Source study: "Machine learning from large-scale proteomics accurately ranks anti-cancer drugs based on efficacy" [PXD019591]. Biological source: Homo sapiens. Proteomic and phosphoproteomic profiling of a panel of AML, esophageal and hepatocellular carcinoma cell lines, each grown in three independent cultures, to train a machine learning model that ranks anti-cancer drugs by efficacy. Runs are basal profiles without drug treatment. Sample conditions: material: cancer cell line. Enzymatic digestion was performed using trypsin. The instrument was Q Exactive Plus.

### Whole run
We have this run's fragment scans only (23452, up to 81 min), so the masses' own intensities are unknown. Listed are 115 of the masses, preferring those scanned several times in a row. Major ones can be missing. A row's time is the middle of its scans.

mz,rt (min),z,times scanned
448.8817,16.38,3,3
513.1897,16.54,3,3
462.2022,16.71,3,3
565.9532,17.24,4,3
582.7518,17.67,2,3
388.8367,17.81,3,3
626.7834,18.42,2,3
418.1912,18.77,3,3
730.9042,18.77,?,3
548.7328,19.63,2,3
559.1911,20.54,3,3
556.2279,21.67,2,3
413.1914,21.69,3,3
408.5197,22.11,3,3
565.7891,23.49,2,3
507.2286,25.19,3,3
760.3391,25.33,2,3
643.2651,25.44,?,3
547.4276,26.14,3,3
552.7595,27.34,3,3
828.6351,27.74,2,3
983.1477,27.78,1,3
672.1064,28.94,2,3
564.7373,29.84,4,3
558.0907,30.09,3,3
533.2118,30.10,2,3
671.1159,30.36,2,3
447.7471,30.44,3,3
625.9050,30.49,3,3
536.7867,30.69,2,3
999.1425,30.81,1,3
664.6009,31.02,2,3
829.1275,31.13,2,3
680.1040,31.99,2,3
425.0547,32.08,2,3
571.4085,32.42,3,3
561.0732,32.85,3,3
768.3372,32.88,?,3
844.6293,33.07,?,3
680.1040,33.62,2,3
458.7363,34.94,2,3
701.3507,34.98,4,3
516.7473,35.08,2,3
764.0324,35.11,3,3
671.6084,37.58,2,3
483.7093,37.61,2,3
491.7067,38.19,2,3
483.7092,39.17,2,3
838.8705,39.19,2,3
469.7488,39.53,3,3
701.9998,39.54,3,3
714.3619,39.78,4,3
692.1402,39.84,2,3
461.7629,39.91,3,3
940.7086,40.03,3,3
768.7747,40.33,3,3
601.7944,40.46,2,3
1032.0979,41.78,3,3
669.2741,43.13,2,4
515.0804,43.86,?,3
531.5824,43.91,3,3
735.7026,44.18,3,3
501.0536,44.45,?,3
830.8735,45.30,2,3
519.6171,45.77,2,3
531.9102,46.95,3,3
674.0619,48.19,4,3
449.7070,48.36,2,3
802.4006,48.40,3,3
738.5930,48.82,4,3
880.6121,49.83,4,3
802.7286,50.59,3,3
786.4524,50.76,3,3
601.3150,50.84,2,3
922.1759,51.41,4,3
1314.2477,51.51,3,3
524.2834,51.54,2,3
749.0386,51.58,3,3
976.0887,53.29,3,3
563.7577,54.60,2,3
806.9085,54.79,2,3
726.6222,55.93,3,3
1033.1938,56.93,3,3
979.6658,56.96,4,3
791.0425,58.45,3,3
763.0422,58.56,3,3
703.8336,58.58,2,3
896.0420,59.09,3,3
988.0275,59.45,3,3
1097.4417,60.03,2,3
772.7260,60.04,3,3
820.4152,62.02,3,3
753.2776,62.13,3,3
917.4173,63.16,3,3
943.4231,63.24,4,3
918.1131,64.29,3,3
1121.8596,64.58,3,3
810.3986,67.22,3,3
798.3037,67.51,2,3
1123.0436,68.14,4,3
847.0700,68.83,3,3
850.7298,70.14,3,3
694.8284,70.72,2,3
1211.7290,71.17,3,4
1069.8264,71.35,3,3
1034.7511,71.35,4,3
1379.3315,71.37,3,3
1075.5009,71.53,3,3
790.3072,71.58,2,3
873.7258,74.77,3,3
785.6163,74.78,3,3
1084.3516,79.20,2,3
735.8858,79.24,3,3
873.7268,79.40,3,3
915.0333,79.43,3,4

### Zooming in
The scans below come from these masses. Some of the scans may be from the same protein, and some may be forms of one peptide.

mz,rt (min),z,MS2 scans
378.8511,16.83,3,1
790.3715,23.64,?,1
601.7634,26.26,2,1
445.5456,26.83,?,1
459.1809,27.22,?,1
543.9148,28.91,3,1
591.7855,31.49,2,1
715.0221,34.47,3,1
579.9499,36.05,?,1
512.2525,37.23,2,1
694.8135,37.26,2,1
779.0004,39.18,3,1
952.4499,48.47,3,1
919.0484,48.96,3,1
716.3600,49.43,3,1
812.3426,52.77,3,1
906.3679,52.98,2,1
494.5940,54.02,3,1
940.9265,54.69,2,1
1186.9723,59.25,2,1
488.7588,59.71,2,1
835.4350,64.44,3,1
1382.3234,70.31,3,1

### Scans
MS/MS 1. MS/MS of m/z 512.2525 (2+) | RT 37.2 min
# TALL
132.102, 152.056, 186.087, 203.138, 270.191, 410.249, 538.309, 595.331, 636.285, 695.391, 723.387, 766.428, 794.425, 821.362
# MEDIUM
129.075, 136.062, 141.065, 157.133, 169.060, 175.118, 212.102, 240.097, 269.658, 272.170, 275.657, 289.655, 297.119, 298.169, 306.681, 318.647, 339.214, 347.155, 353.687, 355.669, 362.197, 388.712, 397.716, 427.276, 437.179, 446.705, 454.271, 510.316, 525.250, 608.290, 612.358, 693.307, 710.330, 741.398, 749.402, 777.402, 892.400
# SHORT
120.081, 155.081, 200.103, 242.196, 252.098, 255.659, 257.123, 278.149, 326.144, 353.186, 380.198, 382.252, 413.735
Marked peaks: {"y1": 132.102, "y2": 203.138, "b2": 270.191, "b5": 636.285, "b5++": 318.647, "b6": 693.307, "b6++": 347.155, "b7": 821.362, "b8": 892.400, "b8++": 446.705, "b3-H3PO4": 339.214, "b4-H3PO4": 410.249, "b5-H3PO4": 538.309, "b5-H3PO4++": 269.658, "b6-H3PO4": 595.331, "b6-H3PO4++": 298.169, "b7-H3PO4": 723.387, "b7-H3PO4++": 362.197, "b8-H3PO4": 794.425, "b8-H3PO4++": 397.716, "a2": 242.196, "a5": 608.290, "internal QG": 186.087, "internal AQ": 200.103, "internal AQG": 257.123}
Sequences that fit: {"RLS(ph)AQGQAI": 0.99}
Source protein: Symplekin (SYMPK, Q92797)

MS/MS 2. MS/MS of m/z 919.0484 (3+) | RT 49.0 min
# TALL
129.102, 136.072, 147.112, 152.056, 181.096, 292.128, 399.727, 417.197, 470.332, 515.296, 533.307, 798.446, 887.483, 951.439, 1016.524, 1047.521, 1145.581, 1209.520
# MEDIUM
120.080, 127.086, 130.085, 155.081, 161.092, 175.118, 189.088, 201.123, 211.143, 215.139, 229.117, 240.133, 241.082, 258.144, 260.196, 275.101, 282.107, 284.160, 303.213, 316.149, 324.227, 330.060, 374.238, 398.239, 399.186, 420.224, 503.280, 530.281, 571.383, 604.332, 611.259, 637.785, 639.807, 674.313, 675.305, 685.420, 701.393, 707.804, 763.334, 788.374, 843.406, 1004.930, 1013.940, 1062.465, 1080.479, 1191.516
Marked peaks: {"y1": 147.112, "y2": 260.196, "y4": 470.332, "y5": 571.383, "y6": 685.420, "y8": 887.483, "y9": 1016.524, "y10": 1145.581, "b2": 292.128, "b3": 420.224, "b4": 533.307, "b6++": 399.186, "y1-H2O": 129.102, "y1-NH3": 130.085, "b2-NH3": 275.101, "b4-H2O": 515.296, "internal PLL": 324.227}
Sequences that fit: {"YQKLPS(ph)DEDES(ph)GTEESDNTPLLK": 0.70, "YQKLPS(ph)DEDESGT(ph)EESDNTPLLK": 0.15, "YQKLPSDEDES(ph)GT(ph)EESDNTPLLK": 0.10}
The doubt is over which residue is modified.
Source protein: Kinase D-interacting substrate of 220 kDa (KIDINS220, Q9ULH0)

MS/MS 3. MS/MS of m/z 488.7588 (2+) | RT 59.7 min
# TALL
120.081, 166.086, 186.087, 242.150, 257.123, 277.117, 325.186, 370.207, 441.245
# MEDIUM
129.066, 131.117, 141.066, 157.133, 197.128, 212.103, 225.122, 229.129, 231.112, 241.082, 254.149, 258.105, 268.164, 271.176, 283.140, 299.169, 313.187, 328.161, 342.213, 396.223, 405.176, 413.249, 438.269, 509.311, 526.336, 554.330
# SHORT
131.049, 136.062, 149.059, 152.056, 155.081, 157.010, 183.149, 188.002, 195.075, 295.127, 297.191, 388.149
Marked peaks: -
Sequences that fit: no peptide assigned

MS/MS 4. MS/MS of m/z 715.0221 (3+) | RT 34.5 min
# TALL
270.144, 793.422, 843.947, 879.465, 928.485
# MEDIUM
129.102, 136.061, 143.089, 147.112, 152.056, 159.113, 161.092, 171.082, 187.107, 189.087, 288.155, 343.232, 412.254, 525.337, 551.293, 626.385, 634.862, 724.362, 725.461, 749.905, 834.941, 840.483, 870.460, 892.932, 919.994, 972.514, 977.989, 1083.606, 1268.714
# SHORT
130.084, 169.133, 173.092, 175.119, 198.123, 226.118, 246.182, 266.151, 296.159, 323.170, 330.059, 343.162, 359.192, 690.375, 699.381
Marked peaks: {"y1": 147.112, "y2": 246.182, "y3": 343.232, "y6": 724.362, "y16++": 892.932, "y18++": 977.989, "b2": 189.087, "b3": 288.155, "b4": 359.192, "y1-H2O": 129.102, "y1-NH3": 130.084, "y4-H3PO4": 412.254, "y5-H3PO4": 525.337, "y6-H3PO4": 626.385, "y7-H3PO4": 725.461, "y8-H3PO4": 840.483, "y10-H3PO4": 1083.606, "y12-H3PO4": 1268.714, "y12-H3PO4++": 634.862, "y13-H3PO4++": 699.381, "y14-H3PO4++": 749.905, "y15-H3PO4++": 793.422, "y16-H3PO4++": 843.947, "y17-H3PO4++": 879.465, "y19-H3PO4++": 972.514, "b3-H2O": 270.144, "a2": 161.092, "internal SV-CO": 159.113, "internal AT": 173.092, "internal SV": 187.107}
Sequences that fit: {"TSVATSTEGKDKDVTLS(ph)PVK": 0.98}
Source protein: Biorientation of chromosomes in cell division protein 1-like 1 (BOD1L1, Q8NFC6)

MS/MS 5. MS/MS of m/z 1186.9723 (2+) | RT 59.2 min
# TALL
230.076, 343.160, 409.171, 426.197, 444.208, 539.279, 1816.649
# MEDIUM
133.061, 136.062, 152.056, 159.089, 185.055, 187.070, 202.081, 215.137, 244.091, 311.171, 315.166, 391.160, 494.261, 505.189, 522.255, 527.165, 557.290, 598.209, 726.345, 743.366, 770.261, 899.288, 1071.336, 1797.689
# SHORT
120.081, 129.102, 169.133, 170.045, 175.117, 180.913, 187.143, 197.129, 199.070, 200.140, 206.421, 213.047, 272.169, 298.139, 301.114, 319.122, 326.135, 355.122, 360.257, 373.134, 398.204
Marked peaks: {"y1": 133.061, "y3": 319.122, "y5": 527.165, "y6": 598.209, "y8": 770.261, "y9": 899.288, "y11": 1071.336, "y17": 1816.649, "b2": 230.076, "b3": 343.160, "b4": 444.208, "b5": 557.290, "b6": 743.366, "y2-H2O": 244.091, "y3-H2O": 301.114, "b2-NH3": 213.047, "b3-NH3": 326.135, "b4-H2O": 426.197, "b5-H2O": 539.279, "b6-NH3": 726.345, "a2": 202.081, "a3": 315.166, "internal EG": 187.070, "internal LT-CO": 187.143, "internal LT-H2O": 197.129, "internal LT": 215.137, "internal EGDA": 373.134, "imm W": 159.089}
Sequences that fit: {"DNLTLWTSENQGDEGDAGEGEN and a sodium ion in place of a proton (+21.982 Da), position not fixed by the fragments": 0.90}
Source protein: 14-3-3 protein beta/alpha (YWHAB, P31946)

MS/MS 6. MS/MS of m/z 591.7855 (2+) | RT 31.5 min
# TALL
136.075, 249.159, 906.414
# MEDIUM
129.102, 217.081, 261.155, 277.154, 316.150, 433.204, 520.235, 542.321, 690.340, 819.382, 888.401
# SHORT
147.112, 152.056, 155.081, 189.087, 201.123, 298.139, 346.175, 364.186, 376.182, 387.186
Marked peaks: {"y1": 147.112, "y2": 261.155, "y3": 376.182, "y4": 433.204, "y5": 520.235, "y7": 690.340, "y8": 819.382, "y9": 906.414, "b2": 277.154, "b3": 364.186, "y1-H2O": 129.102, "y9-H2O": 888.401, "b3-H2O": 346.175, "a2": 249.159, "internal SE-CO": 189.087, "internal LS": 201.123, "internal SE": 217.081, "internal SEV-H2O": 298.139, "internal SEV": 316.150, "internal SEVA": 387.186, "imm Y": 136.075}
Sequences that fit: {"YLSEVASGDNK": 0.99}
Source protein: 14-3-3 protein beta/alpha (YWHAB, P31946)

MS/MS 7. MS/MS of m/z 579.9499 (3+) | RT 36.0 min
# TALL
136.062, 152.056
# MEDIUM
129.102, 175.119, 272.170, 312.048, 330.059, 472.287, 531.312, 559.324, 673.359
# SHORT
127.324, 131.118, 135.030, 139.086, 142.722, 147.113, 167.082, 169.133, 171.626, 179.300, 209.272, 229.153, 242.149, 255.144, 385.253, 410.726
Marked peaks: {"y1": 175.119, "y2": 272.170, "y3": 385.253, "y4": 472.287, "y5": 559.324, "y6": 673.359, "y2-NH3": 255.144}
Sequences that fit: {"KLMHSSS(ph)LTNSSIPR": 0.30, "KLMHS(ph)SSLTNSSIPR": 0.25, "KLMHSS(ph)SLTNSSIPR": 0.25, "KLMHSSSLT(ph)NSSIPR": 0.05}
The doubt is over which residue is modified.
Source protein: Isoform 8 of 3',5'-cyclic-AMP phosphodiesterase 4D (PDE4D, Q08499-9) (or a close relative)

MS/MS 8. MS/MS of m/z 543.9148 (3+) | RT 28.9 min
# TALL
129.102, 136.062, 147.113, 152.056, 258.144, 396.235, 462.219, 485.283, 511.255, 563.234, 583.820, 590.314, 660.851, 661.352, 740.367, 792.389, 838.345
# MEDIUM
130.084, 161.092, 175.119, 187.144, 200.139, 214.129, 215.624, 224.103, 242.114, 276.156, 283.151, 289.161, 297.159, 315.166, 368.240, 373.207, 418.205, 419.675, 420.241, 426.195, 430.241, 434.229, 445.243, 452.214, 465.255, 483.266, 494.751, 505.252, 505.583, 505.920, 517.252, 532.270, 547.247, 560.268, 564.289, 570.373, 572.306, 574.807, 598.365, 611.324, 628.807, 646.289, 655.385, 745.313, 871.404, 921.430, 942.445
Marked peaks: {"y1": 147.113, "y2": 276.156, "y4": 462.219, "y5": 590.314, "y6": 661.352, "y7": 792.389, "y8": 921.430, "b2": 214.129, "b7": 838.345, "b7++": 419.675, "y1-H2O": 129.102, "y1-NH3": 130.084, "y2-H2O": 258.144, "y5-H2O": 572.306, "y8-H2O++": 452.214, "b3-H3PO4": 283.151, "b4-H3PO4": 396.235, "b5-H3PO4": 483.266, "b5-H2O": 563.234, "b6-H3PO4": 611.324, "b7-H3PO4": 740.367, "b8-H3PO4": 871.404, "b9-H3PO4": 942.445, "b11-H3PO4++": 564.289, "b12-H3PO4++": 628.807, "precursor-H3PO4+++": 511.255, "internal AK": 200.139, "internal KGE": 315.166}
Sequences that fit: {"RGS(ph)LSQEMAKGEEK": 0.98}
Source protein: Biorientation of chromosomes in cell division protein 1-like 1 (BOD1L1, Q8NFC6)

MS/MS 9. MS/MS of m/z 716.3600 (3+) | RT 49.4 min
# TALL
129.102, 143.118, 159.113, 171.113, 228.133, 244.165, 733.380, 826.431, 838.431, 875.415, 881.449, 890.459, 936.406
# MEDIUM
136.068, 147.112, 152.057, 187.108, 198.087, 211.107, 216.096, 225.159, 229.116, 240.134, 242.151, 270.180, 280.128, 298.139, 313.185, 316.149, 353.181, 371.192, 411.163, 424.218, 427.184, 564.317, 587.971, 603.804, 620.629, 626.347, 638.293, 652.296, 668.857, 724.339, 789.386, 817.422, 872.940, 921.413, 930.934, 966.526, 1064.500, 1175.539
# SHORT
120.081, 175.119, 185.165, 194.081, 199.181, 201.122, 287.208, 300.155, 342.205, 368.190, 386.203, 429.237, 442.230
Marked peaks: {"y1": 147.112, "y2": 244.165, "y3": 411.163, "y8": 936.406, "y9": 1064.500, "y15++": 875.415, "b2": 171.113, "b3": 270.180, "y1-H2O": 129.102, "y3-H3PO4": 313.185, "y4-H3PO4": 442.230, "y6-H3PO4": 626.347, "y7-H3PO4++": 371.192, "y8-H3PO4": 838.431, "y9-H3PO4": 966.526, "y10-H2O": 1175.539, "y11-H2O++": 652.296, "y12-H3PO4++": 668.857, "y13-H3PO4++": 733.380, "y15-H3PO4++": 826.431, "y16-H3PO4++": 890.459, "y16-NH3++": 930.934, "a2": 143.118, "internal SV-CO": 159.113, "internal SV": 187.108, "internal QS-H2O": 198.087, "internal VE-CO": 201.122, "internal VE-H2O": 211.107, "internal QS": 216.096, "internal VQ": 228.133, "internal VE": 229.116, "internal LQ": 242.151, "internal SVE-H2O": 298.139, "internal DLA": 300.155, "internal SVE": 316.149, "internal QEK-H2O": 368.190, "internal QEK": 386.203, "internal SVEL": 429.237}
Sequences that fit: {"GLVQSVELQEKPDLAES(ph)PK": 0.99}
Source protein: Ribosomal RNA-processing protein 7 homolog A (RRP7A, Q9Y3A4)

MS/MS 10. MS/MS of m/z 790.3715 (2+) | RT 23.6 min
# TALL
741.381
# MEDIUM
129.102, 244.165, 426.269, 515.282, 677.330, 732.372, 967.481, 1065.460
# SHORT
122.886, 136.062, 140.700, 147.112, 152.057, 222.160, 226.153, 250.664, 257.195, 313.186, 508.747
Marked peaks: {"y1": 147.112, "y2": 244.165, "y9": 1065.460, "b2": 257.195, "b4": 515.282, "y1-H2O": 129.102, "y2-H2O": 226.153, "y3-H3PO4": 313.186, "y4-H3PO4": 426.269, "y9-H3PO4": 967.481, "y12-H3PO4++": 677.330, "precursor-H3PO4++": 741.381}
Sequences that fit: {"KKEEPSQNDIS(ph)PK": 0.98}
Source protein: Nucleolar RNA helicase 2 (DDX21, Q9NR30)

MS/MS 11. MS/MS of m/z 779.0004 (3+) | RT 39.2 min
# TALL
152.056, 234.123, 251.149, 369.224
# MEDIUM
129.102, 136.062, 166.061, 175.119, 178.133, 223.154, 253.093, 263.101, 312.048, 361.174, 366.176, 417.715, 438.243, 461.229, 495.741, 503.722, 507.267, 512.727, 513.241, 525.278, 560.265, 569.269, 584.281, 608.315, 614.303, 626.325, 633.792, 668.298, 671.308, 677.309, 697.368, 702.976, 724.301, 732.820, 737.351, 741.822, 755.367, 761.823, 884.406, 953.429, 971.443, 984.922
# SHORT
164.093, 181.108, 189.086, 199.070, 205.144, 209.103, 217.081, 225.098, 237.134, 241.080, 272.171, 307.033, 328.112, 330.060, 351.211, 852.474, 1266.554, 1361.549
Marked peaks: {"y1": 175.119, "y2": 272.171, "y3": 369.224, "y6": 724.301, "b2": 251.149, "b3": 366.176, "b4": 513.241, "b5": 626.325, "b6": 697.368, "b7++": 417.715, "b8++": 461.229, "b10++": 569.269, "b11": 1266.554, "b11++": 633.792, "b12++": 677.309, "b13++": 741.822, "y3-H2O": 351.211, "y4-H3PO4": 438.243, "y5-H3PO4": 525.278, "y7-H3PO4": 755.367, "y8-H3PO4": 884.406, "y9-H3PO4": 971.443, "b5-H2O": 608.315, "b9-H2O++": 495.741, "b10-H2O++": 560.265, "b12-H2O++": 668.298, "b13-H2O++": 732.820, "a2": 223.154, "internal AH-CO": 181.108, "internal TS": 189.086, "internal SE-H2O": 199.070, "internal AH": 209.103, "internal SE": 217.081, "internal HS": 225.098, "internal HD": 253.093, "internal DF": 263.101}
Sequences that fit: {"LHDFLAHSSEESEETSS(ph)PPR": 0.98}
Source protein: Transcriptional regulator ATRX (ATRX, P46100)

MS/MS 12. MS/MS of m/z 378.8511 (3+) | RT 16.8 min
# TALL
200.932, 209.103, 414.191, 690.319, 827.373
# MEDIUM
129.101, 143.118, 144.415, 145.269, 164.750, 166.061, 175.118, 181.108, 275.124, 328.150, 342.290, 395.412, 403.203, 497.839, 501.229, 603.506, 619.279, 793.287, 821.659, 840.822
Marked peaks: {"y1": 175.118, "y3": 403.203, "y5": 619.279, "y6": 690.319, "y7": 827.373, "y7++": 414.191, "a2": 143.118, "internal AH-CO": 181.108, "internal AH": 209.103, "internal HH": 275.124}
Sequences that fit: {"VAHHASENNR": 0.99}
Source protein: Adenosine kinase (ADK, P55263)

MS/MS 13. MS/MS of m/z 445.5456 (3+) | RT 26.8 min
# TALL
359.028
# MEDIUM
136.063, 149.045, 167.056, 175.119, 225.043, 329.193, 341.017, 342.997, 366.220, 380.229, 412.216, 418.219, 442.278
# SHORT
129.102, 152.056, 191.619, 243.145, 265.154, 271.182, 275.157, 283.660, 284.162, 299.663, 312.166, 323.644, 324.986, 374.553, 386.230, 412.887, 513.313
Marked peaks: {"y1": 175.119, "y3": 329.193, "y4": 442.278, "y5": 513.313, "b2": 243.145, "b3-H3PO4": 312.166, "precursor-H3PO4+++": 412.887}
Sequences that fit: {"KNS(ph)PGNGSALGPR": 0.70, "KNSPGNGS(ph)ALGPR": 0.20}
The doubt is over which residue is modified.
Source protein: TRAF2 and NCK-interacting protein kinase (TNIK, Q9UKE5)

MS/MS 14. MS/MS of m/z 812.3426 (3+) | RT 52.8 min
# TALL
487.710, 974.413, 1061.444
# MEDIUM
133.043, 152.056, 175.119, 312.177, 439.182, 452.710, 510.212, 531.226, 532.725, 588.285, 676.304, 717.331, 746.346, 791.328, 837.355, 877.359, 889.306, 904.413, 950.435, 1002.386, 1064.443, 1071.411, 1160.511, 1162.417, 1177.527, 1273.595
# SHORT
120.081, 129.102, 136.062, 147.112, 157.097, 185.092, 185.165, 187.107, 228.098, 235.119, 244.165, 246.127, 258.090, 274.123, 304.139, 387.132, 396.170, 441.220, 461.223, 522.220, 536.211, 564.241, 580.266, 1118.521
Marked peaks: {"y1": 175.119, "y2": 312.177, "y3": 441.220, "y4": 588.285, "y5": 717.331, "y6": 877.359, "y6++": 439.182, "y7": 974.413, "y7++": 487.710, "y8": 1061.444, "y8++": 531.226, "y9": 1160.511, "y10": 1273.595, "b8": 889.306, "b9": 1002.386, "b10": 1162.417, "y8-H2O++": 522.220, "b3-H3PO4": 228.098, "b7-H3PO4": 676.304, "b8-H3PO4": 791.328, "b8-H3PO4++": 396.170, "b9-H3PO4": 904.413, "b9-H3PO4++": 452.710, "b10-H3PO4": 1064.443, "b10-H3PO4++": 532.725, "b11-H3PO4": 1177.527, "internal SP-CO": 157.097, "internal SP": 185.092, "internal VS": 187.107, "internal PH": 235.119, "internal LC(cam)-CO": 246.127, "internal PC(cam)": 258.090, "internal LC(cam)": 274.123, "internal PC(cam)E": 387.132, "internal PHDVD": 564.241, "imm F": 120.081, "imm C(cam)": 133.043}
Sequences that fit: {"SAS(ph)PHDVDLC(cam)LVSPC(cam)EFEHR": 0.90, "S(ph)ASPHDVDLC(cam)LVSPC(cam)EFEHR": 0.05}
The doubt is over which residue is modified.
Source protein: Microtubule-associated protein 1S (MAP1S, Q66K74)

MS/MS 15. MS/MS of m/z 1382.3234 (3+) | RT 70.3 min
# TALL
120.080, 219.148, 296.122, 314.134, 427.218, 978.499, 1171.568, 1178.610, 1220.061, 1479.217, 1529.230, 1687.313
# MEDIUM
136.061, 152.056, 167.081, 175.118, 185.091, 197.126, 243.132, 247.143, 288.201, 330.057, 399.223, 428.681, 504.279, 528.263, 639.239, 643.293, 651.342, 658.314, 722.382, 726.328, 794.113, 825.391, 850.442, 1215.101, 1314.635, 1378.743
Marked peaks: {"y1": 175.118, "y2": 288.201, "y4": 504.279, "y5": 651.342, "y6": 722.382, "y7": 850.442, "y8": 978.499, "y10": 1178.610, "y12": 1378.743, "b2": 247.143, "y22-H3PO4++": 1171.568, "y23-H3PO4++": 1215.101, "y25-H3PO4++": 1314.635, "y30-H3PO4++": 1529.230, "a2": 219.148, "internal PS-H2O": 167.081, "internal PS": 185.091, "internal EI": 243.132, "internal PSE-H2O": 296.122, "internal PSE": 314.134, "internal PSEI": 427.218, "internal PSEIT": 528.263, "internal PSEITD": 643.293, "imm F": 120.080}
Sequences that fit: {"VFPSEITDTVAASTAQSPGMNLSHS(ph)ASSLSLQQAFSELR": 0.30, "VFPSEITDTVAASTAQSPGMNLSHSAS(ph)SLSLQQAFSELR": 0.30, "VFPSEITDTVAASTAQSPGMNLS(ph)HSASSLSLQQAFSELR": 0.20}
The doubt is over which residue is modified.
Source protein: Serine/threonine-protein kinase WNK1 (WNK1, Q9H4A3), if the peptide is right

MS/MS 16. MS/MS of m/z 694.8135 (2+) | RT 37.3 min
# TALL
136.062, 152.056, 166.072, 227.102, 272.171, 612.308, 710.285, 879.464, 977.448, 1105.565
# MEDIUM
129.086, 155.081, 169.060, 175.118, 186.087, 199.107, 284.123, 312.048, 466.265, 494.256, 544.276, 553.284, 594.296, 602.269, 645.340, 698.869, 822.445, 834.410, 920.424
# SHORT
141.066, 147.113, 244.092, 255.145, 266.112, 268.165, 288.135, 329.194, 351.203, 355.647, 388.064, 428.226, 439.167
Marked peaks: {"y1": 175.118, "y2": 272.171, "y3": 439.167, "y6": 710.285, "y6++": 355.647, "y8": 920.424, "y9": 977.448, "y11++": 602.269, "b2": 186.087, "y4-H3PO4": 428.226, "y6-H3PO4": 612.308, "y8-H3PO4": 822.445, "y9-H3PO4": 879.464, "y11-H3PO4": 1105.565, "y11-H3PO4++": 553.284, "b2-NH3": 169.060, "b3-NH3": 266.112, "a3": 255.145, "internal GP": 155.081, "internal PE-CO": 199.107, "internal PE": 227.102, "internal GPL": 268.165, "internal PEG": 284.123, "internal PEGPL": 494.256}
Sequences that fit: {"GQPEGPLPSSS(ph)PR": 0.98}
Source protein: Tuberin (TSC2, P49815)

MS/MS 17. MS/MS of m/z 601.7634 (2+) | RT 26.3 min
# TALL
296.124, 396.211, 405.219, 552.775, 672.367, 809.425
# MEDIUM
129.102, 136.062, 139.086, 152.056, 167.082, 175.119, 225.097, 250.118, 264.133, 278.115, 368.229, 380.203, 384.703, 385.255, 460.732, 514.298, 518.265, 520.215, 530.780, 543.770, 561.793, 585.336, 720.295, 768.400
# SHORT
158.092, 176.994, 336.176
Marked peaks: {"y1": 175.119, "y3": 385.255, "y4": 514.298, "y5": 585.336, "y6": 672.367, "y7": 809.425, "y7++": 405.219, "y9++": 518.265, "y1-NH3": 158.092, "y3-NH3": 368.229, "y7-H2O++": 396.211, "y8-H2O++": 460.732, "b2-H3PO4": 167.082, "b3-H3PO4": 296.124, "b5-H3PO4": 520.215, "b7-H3PO4": 720.295, "precursor-H3PO4++": 552.775, "internal HS": 225.097}
Sequences that fit: {"S(ph)PEHSAEPIR": 0.99}
Source protein: Kinase D-interacting substrate of 220 kDa (KIDINS220, Q9ULH0)

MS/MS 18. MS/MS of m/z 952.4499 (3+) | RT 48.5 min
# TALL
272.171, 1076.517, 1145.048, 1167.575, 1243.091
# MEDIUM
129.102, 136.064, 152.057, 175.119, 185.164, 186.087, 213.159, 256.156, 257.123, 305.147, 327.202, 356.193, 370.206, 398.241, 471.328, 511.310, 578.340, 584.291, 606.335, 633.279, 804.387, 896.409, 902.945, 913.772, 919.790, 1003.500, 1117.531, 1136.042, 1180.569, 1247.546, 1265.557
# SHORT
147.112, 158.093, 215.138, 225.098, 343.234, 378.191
Marked peaks: {"y1": 175.119, "y2": 272.171, "y4++": 305.147, "y10": 1265.557, "y10++": 633.279, "b2": 213.159, "b3": 327.202, "b4": 398.241, "b6": 606.335, "b9": 1003.500, "b10": 1117.531, "y1-NH3": 158.093, "y4-H3PO4": 511.310, "y4-H3PO4++": 256.156, "y6-H3PO4++": 378.191, "y10-H3PO4": 1167.575, "y10-H2O": 1247.546, "y10-H3PO4++": 584.291, "y19-H3PO4++": 1076.517, "y20-H3PO4++": 1145.048, "y21-H3PO4++": 1180.569, "a2": 185.164, "a6": 578.340, "precursor-H3PO4+++": 919.790, "internal NA": 186.087, "internal TL": 215.138, "internal HS": 225.098, "internal NAA": 257.123, "internal INAA": 370.206}
Sequences that fit: {"VINAAHSFYNGTTTLPISDEDRT(ph)PR": 0.98}
Source protein: GMP synthase [glutamine-hydrolyzing] (GMPS, P49915)

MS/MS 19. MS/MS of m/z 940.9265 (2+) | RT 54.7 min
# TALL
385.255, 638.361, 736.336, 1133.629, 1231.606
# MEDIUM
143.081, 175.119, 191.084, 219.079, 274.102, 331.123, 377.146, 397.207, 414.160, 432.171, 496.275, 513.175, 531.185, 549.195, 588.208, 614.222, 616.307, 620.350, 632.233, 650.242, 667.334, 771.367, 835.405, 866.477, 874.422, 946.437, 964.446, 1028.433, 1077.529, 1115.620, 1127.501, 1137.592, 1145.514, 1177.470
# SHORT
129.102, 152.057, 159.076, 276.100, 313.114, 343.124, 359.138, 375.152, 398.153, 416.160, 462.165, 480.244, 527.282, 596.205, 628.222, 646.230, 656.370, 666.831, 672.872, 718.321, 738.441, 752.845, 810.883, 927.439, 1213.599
Marked peaks: {"y1": 175.119, "y3": 385.255, "y6": 736.336, "y7": 835.405, "y8": 964.446, "y9": 1077.529, "y11": 1231.606, "y11++": 616.307, "y12++": 666.831, "b2": 219.079, "b3": 276.100, "b4": 377.146, "b6": 549.195, "b7": 650.242, "b12": 1145.514, "y6-H3PO4": 638.361, "y6-H2O": 718.321, "y8-H3PO4": 866.477, "y8-H2O": 946.437, "y11-H3PO4": 1133.629, "y11-H2O": 1213.599, "b4-H2O": 359.138, "b5-H2O": 416.160, "b6-H2O": 531.185, "b7-H2O": 632.233, "b11-H2O": 1028.433, "b12-H2O": 1127.501, "a2": 191.084, "internal GT": 159.076, "internal TGD": 274.102, "internal GTGD": 331.123, "internal TGDT": 375.152, "internal PGLE": 397.207, "internal PGLEV": 496.275}
Sequences that fit: {"SMGTGDTPGLEVPSS(ph)PLR": 0.90, "SMGTGDTPGLEVPS(ph)SPLR": 0.10}
The doubt is over which residue is modified.
Source protein: Zinc finger C3HC-type protein 1 (ZC3HC1, Q86WB0)

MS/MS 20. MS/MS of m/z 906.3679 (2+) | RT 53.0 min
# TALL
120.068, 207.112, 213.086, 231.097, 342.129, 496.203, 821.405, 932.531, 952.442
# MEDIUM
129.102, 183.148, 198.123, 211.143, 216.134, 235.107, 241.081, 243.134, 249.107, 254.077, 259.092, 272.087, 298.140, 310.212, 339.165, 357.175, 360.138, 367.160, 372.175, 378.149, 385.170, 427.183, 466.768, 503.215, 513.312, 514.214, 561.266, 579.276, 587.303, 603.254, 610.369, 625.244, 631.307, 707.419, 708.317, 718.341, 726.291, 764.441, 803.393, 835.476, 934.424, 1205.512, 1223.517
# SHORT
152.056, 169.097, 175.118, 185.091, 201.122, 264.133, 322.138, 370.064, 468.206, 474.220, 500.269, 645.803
Marked peaks: {"y2": 249.107, "y3": 378.149, "b2": 235.107, "b3": 322.138, "b5": 579.276, "b6": 708.317, "b7": 821.405, "b8": 952.442, "y2-H2O": 231.097, "y3-H2O": 360.138, "b5-H2O": 561.266, "b7-H2O": 803.393, "b8-H2O": 934.424, "b8-NH3++": 468.206, "b11-H3PO4": 1223.517, "a2": 207.112, "internal SS(ph)D": 370.064, "internal EEL": 372.175, "internal SKEE": 474.220, "internal KEEL": 500.269, "internal EELM": 503.215}
Sequences that fit: {"SFSKEELMSS(ph)DLEET": 0.60, "SFSKEELMS(ph)SDLEET": 0.40}
The doubt is over which residue is modified.
Source protein: Nucleolar protein 56 (NOP56, O00567)

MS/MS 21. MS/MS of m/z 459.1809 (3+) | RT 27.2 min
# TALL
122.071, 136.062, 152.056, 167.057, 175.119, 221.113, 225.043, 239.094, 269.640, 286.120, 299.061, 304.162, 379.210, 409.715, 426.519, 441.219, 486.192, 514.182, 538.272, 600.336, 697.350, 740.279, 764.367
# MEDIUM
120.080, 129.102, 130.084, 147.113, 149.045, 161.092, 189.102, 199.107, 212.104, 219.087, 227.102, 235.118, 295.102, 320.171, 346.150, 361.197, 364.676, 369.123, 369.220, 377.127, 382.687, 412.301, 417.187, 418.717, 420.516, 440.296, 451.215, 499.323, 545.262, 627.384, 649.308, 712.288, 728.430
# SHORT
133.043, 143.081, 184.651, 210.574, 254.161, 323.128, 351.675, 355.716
Marked peaks: {"y1": 175.119, "y2": 304.162, "y3": 441.219, "y3++": 221.113, "y4": 538.272, "y4++": 269.640, "y6": 764.367, "y6++": 382.687, "y7++": 451.215, "y5-H2O": 649.308, "b3-H3PO4": 377.127, "b4-H3PO4": 514.182, "b6-H3PO4": 740.279, "precursor-H3PO4+++": 426.519, "internal PE-CO": 199.107, "internal PE": 227.102, "internal HP": 235.118, "imm F": 120.080, "imm C(cam)": 133.043}
Sequences that fit: {"S(ph)FC(cam)HPEPHER": 0.99}
Source protein: Transmembrane protein 94 (TMEM94, Q12767)

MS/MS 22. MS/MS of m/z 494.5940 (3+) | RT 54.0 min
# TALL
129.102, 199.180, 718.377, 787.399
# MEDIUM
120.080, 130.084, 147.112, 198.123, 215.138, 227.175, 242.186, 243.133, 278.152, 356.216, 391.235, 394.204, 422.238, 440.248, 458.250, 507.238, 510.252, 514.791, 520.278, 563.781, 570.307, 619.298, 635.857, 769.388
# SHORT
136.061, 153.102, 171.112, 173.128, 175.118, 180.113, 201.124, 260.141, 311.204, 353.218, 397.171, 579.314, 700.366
Marked peaks: {"y1": 147.112, "y2": 278.152, "y3": 391.235, "y4": 520.278, "y6": 718.377, "y8++": 507.238, "y9++": 563.781, "b2": 227.175, "b3": 356.216, "y1-H2O": 129.102, "y1-NH3": 130.084, "y2-H2O": 260.141, "y6-H2O": 700.366, "y7-H3PO4": 787.399, "y7-H3PO4++": 394.204, "y8-H3PO4++": 458.250, "y9-H3PO4++": 514.791, "y10-H3PO4++": 579.314, "y10-H2O++": 619.298, "y11-H3PO4++": 635.857, "a2": 199.180, "internal LE-CO": 215.138, "internal LK": 242.186, "internal LE": 243.133}
Sequences that fit: {"LLELKS(ph)PTELMK": 0.99}
Source protein: Centrosome-associated protein 350 (CEP350, Q5VT06)

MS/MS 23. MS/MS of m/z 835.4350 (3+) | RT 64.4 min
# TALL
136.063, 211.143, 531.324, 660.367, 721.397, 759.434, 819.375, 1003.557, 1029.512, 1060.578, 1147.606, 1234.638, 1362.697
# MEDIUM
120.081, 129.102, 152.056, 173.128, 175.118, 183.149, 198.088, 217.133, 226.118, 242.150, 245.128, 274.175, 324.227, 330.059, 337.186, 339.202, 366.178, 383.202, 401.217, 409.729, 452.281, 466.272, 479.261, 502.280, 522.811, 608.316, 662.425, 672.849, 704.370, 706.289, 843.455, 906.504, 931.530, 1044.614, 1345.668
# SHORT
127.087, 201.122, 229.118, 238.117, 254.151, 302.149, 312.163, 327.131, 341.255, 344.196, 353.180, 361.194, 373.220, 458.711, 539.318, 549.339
Marked peaks: {"y1": 175.118, "y5": 531.324, "y6": 660.367, "y7": 759.434, "y8": 906.504, "y9": 1003.557, "y9++": 502.280, "y10": 1060.578, "y11": 1147.606, "y12": 1234.638, "y13": 1362.697, "y16++": 843.455, "b6": 706.289, "b7": 819.375, "b8++": 458.711, "b9": 1029.512, "y13-NH3": 1345.668, "y13-H2O++": 672.849, "b2-NH3": 226.118, "b3-H3PO4": 312.163, "b4-H3PO4": 383.202, "b6-H3PO4": 608.316, "b7-H3PO4": 721.397, "b8-H3PO4++": 409.729, "b9-H3PO4": 931.530, "b9-H3PO4++": 466.272, "b10-H3PO4": 1044.614, "b10-H3PO4++": 522.811, "internal SI-CO": 173.128, "internal LP-CO": 183.149, "internal SI": 201.122, "internal LP": 211.143, "internal PF-CO": 217.133, "internal VE": 229.118, "internal QL": 242.150, "internal PF": 245.128, "internal GPF": 302.149, "internal LPL": 324.227, "internal PQL": 339.202, "internal PFV": 344.196, "internal GPFV": 401.217, "internal PLLQS": 539.318, "internal PQLPL": 549.339, "internal PQLPLL": 662.425, "imm F": 120.081}
Sequences that fit: {"KNS(ph)APQLPLLQSSGPFVEGSIVR": 0.99}
Source protein: Structural maintenance of chromosomes protein 5 (SMC5, Q8IY18)

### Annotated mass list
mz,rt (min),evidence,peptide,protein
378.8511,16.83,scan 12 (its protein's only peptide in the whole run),VAHHASENNR,ADK (rests on one peptide)
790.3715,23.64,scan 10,KKEEPSQNDIS(ph)PK,DDX21
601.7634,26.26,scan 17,S(ph)PEHSAEPIR,KIDINS220
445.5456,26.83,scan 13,KNS(ph)PGNGSALGPR (site uncertain),TNIK
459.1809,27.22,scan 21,S(ph)FC(cam)HPEPHER,TMEM94
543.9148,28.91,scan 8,RGS(ph)LSQEMAKGEEK,BOD1L1
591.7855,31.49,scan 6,YLSEVASGDNK,YWHAB
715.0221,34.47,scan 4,TSVATSTEGKDKDVTLS(ph)PVK,BOD1L1
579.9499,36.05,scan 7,KLMHSSS(ph)LTNSSIPR (site uncertain),PDE4D (or a close relative)
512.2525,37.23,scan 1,RLS(ph)AQGQAI,SYMPK
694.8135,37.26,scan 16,GQPEGPLPSSS(ph)PR,TSC2
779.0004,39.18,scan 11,LHDFLAHSSEESEETSS(ph)PPR,ATRX
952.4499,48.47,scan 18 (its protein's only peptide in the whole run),VINAAHSFYNGTTTLPISDEDRT(ph)PR,GMPS (rests on one peptide)
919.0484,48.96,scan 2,YQKLPS(ph)DEDES(ph)GTEESDNTPLLK (site uncertain),KIDINS220
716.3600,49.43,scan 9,GLVQSVELQEKPDLAES(ph)PK,RRP7A
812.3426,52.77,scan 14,SAS(ph)PHDVDLC(cam)LVSPC(cam)EFEHR (site uncertain),MAP1S
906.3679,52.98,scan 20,SFSKEELMSS(ph)DLEET (site uncertain),NOP56
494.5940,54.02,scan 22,LLELKS(ph)PTELMK,CEP350
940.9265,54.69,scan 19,SMGTGDTPGLEVPSS(ph)PLR (site uncertain),ZC3HC1
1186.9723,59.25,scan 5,DNLTLWTSENQGDEGDAGEGEN with a sodium ion in place of a proton (+21.982 Da) (unlocalised),YWHAB
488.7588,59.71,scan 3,unassigned,-
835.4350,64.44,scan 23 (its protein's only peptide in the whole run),KNS(ph)APQLPLLQSSGPFVEGSIVR,SMC5 (rests on one peptide)
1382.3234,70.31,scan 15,VFPSEITDTVAASTAQSPGMNLSHS(ph)ASSLSLQQAFSELR (only a guess),"WNK1, if the peptide is right"

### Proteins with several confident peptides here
- Scans 2 and 17: 2 peptides of Kinase D-interacting substrate of 220 kDa (KIDINS220, Q9ULH0). These scans cover residues 1516-1538 and 1555-1564 of its 1771 residues.
- Scans 4 and 8: 2 peptides of Biorientation of chromosomes in cell division protein 1-like 1 (BOD1L1, Q8NFC6). These scans cover residues 1075-1088 and 1515-1534 of its 3051 residues.
- Scans 5 and 6: 2 peptides of 14-3-3 protein beta/alpha (YWHAB, P31946). These scans cover residues 130-140 and 225-246 of its 246 residues.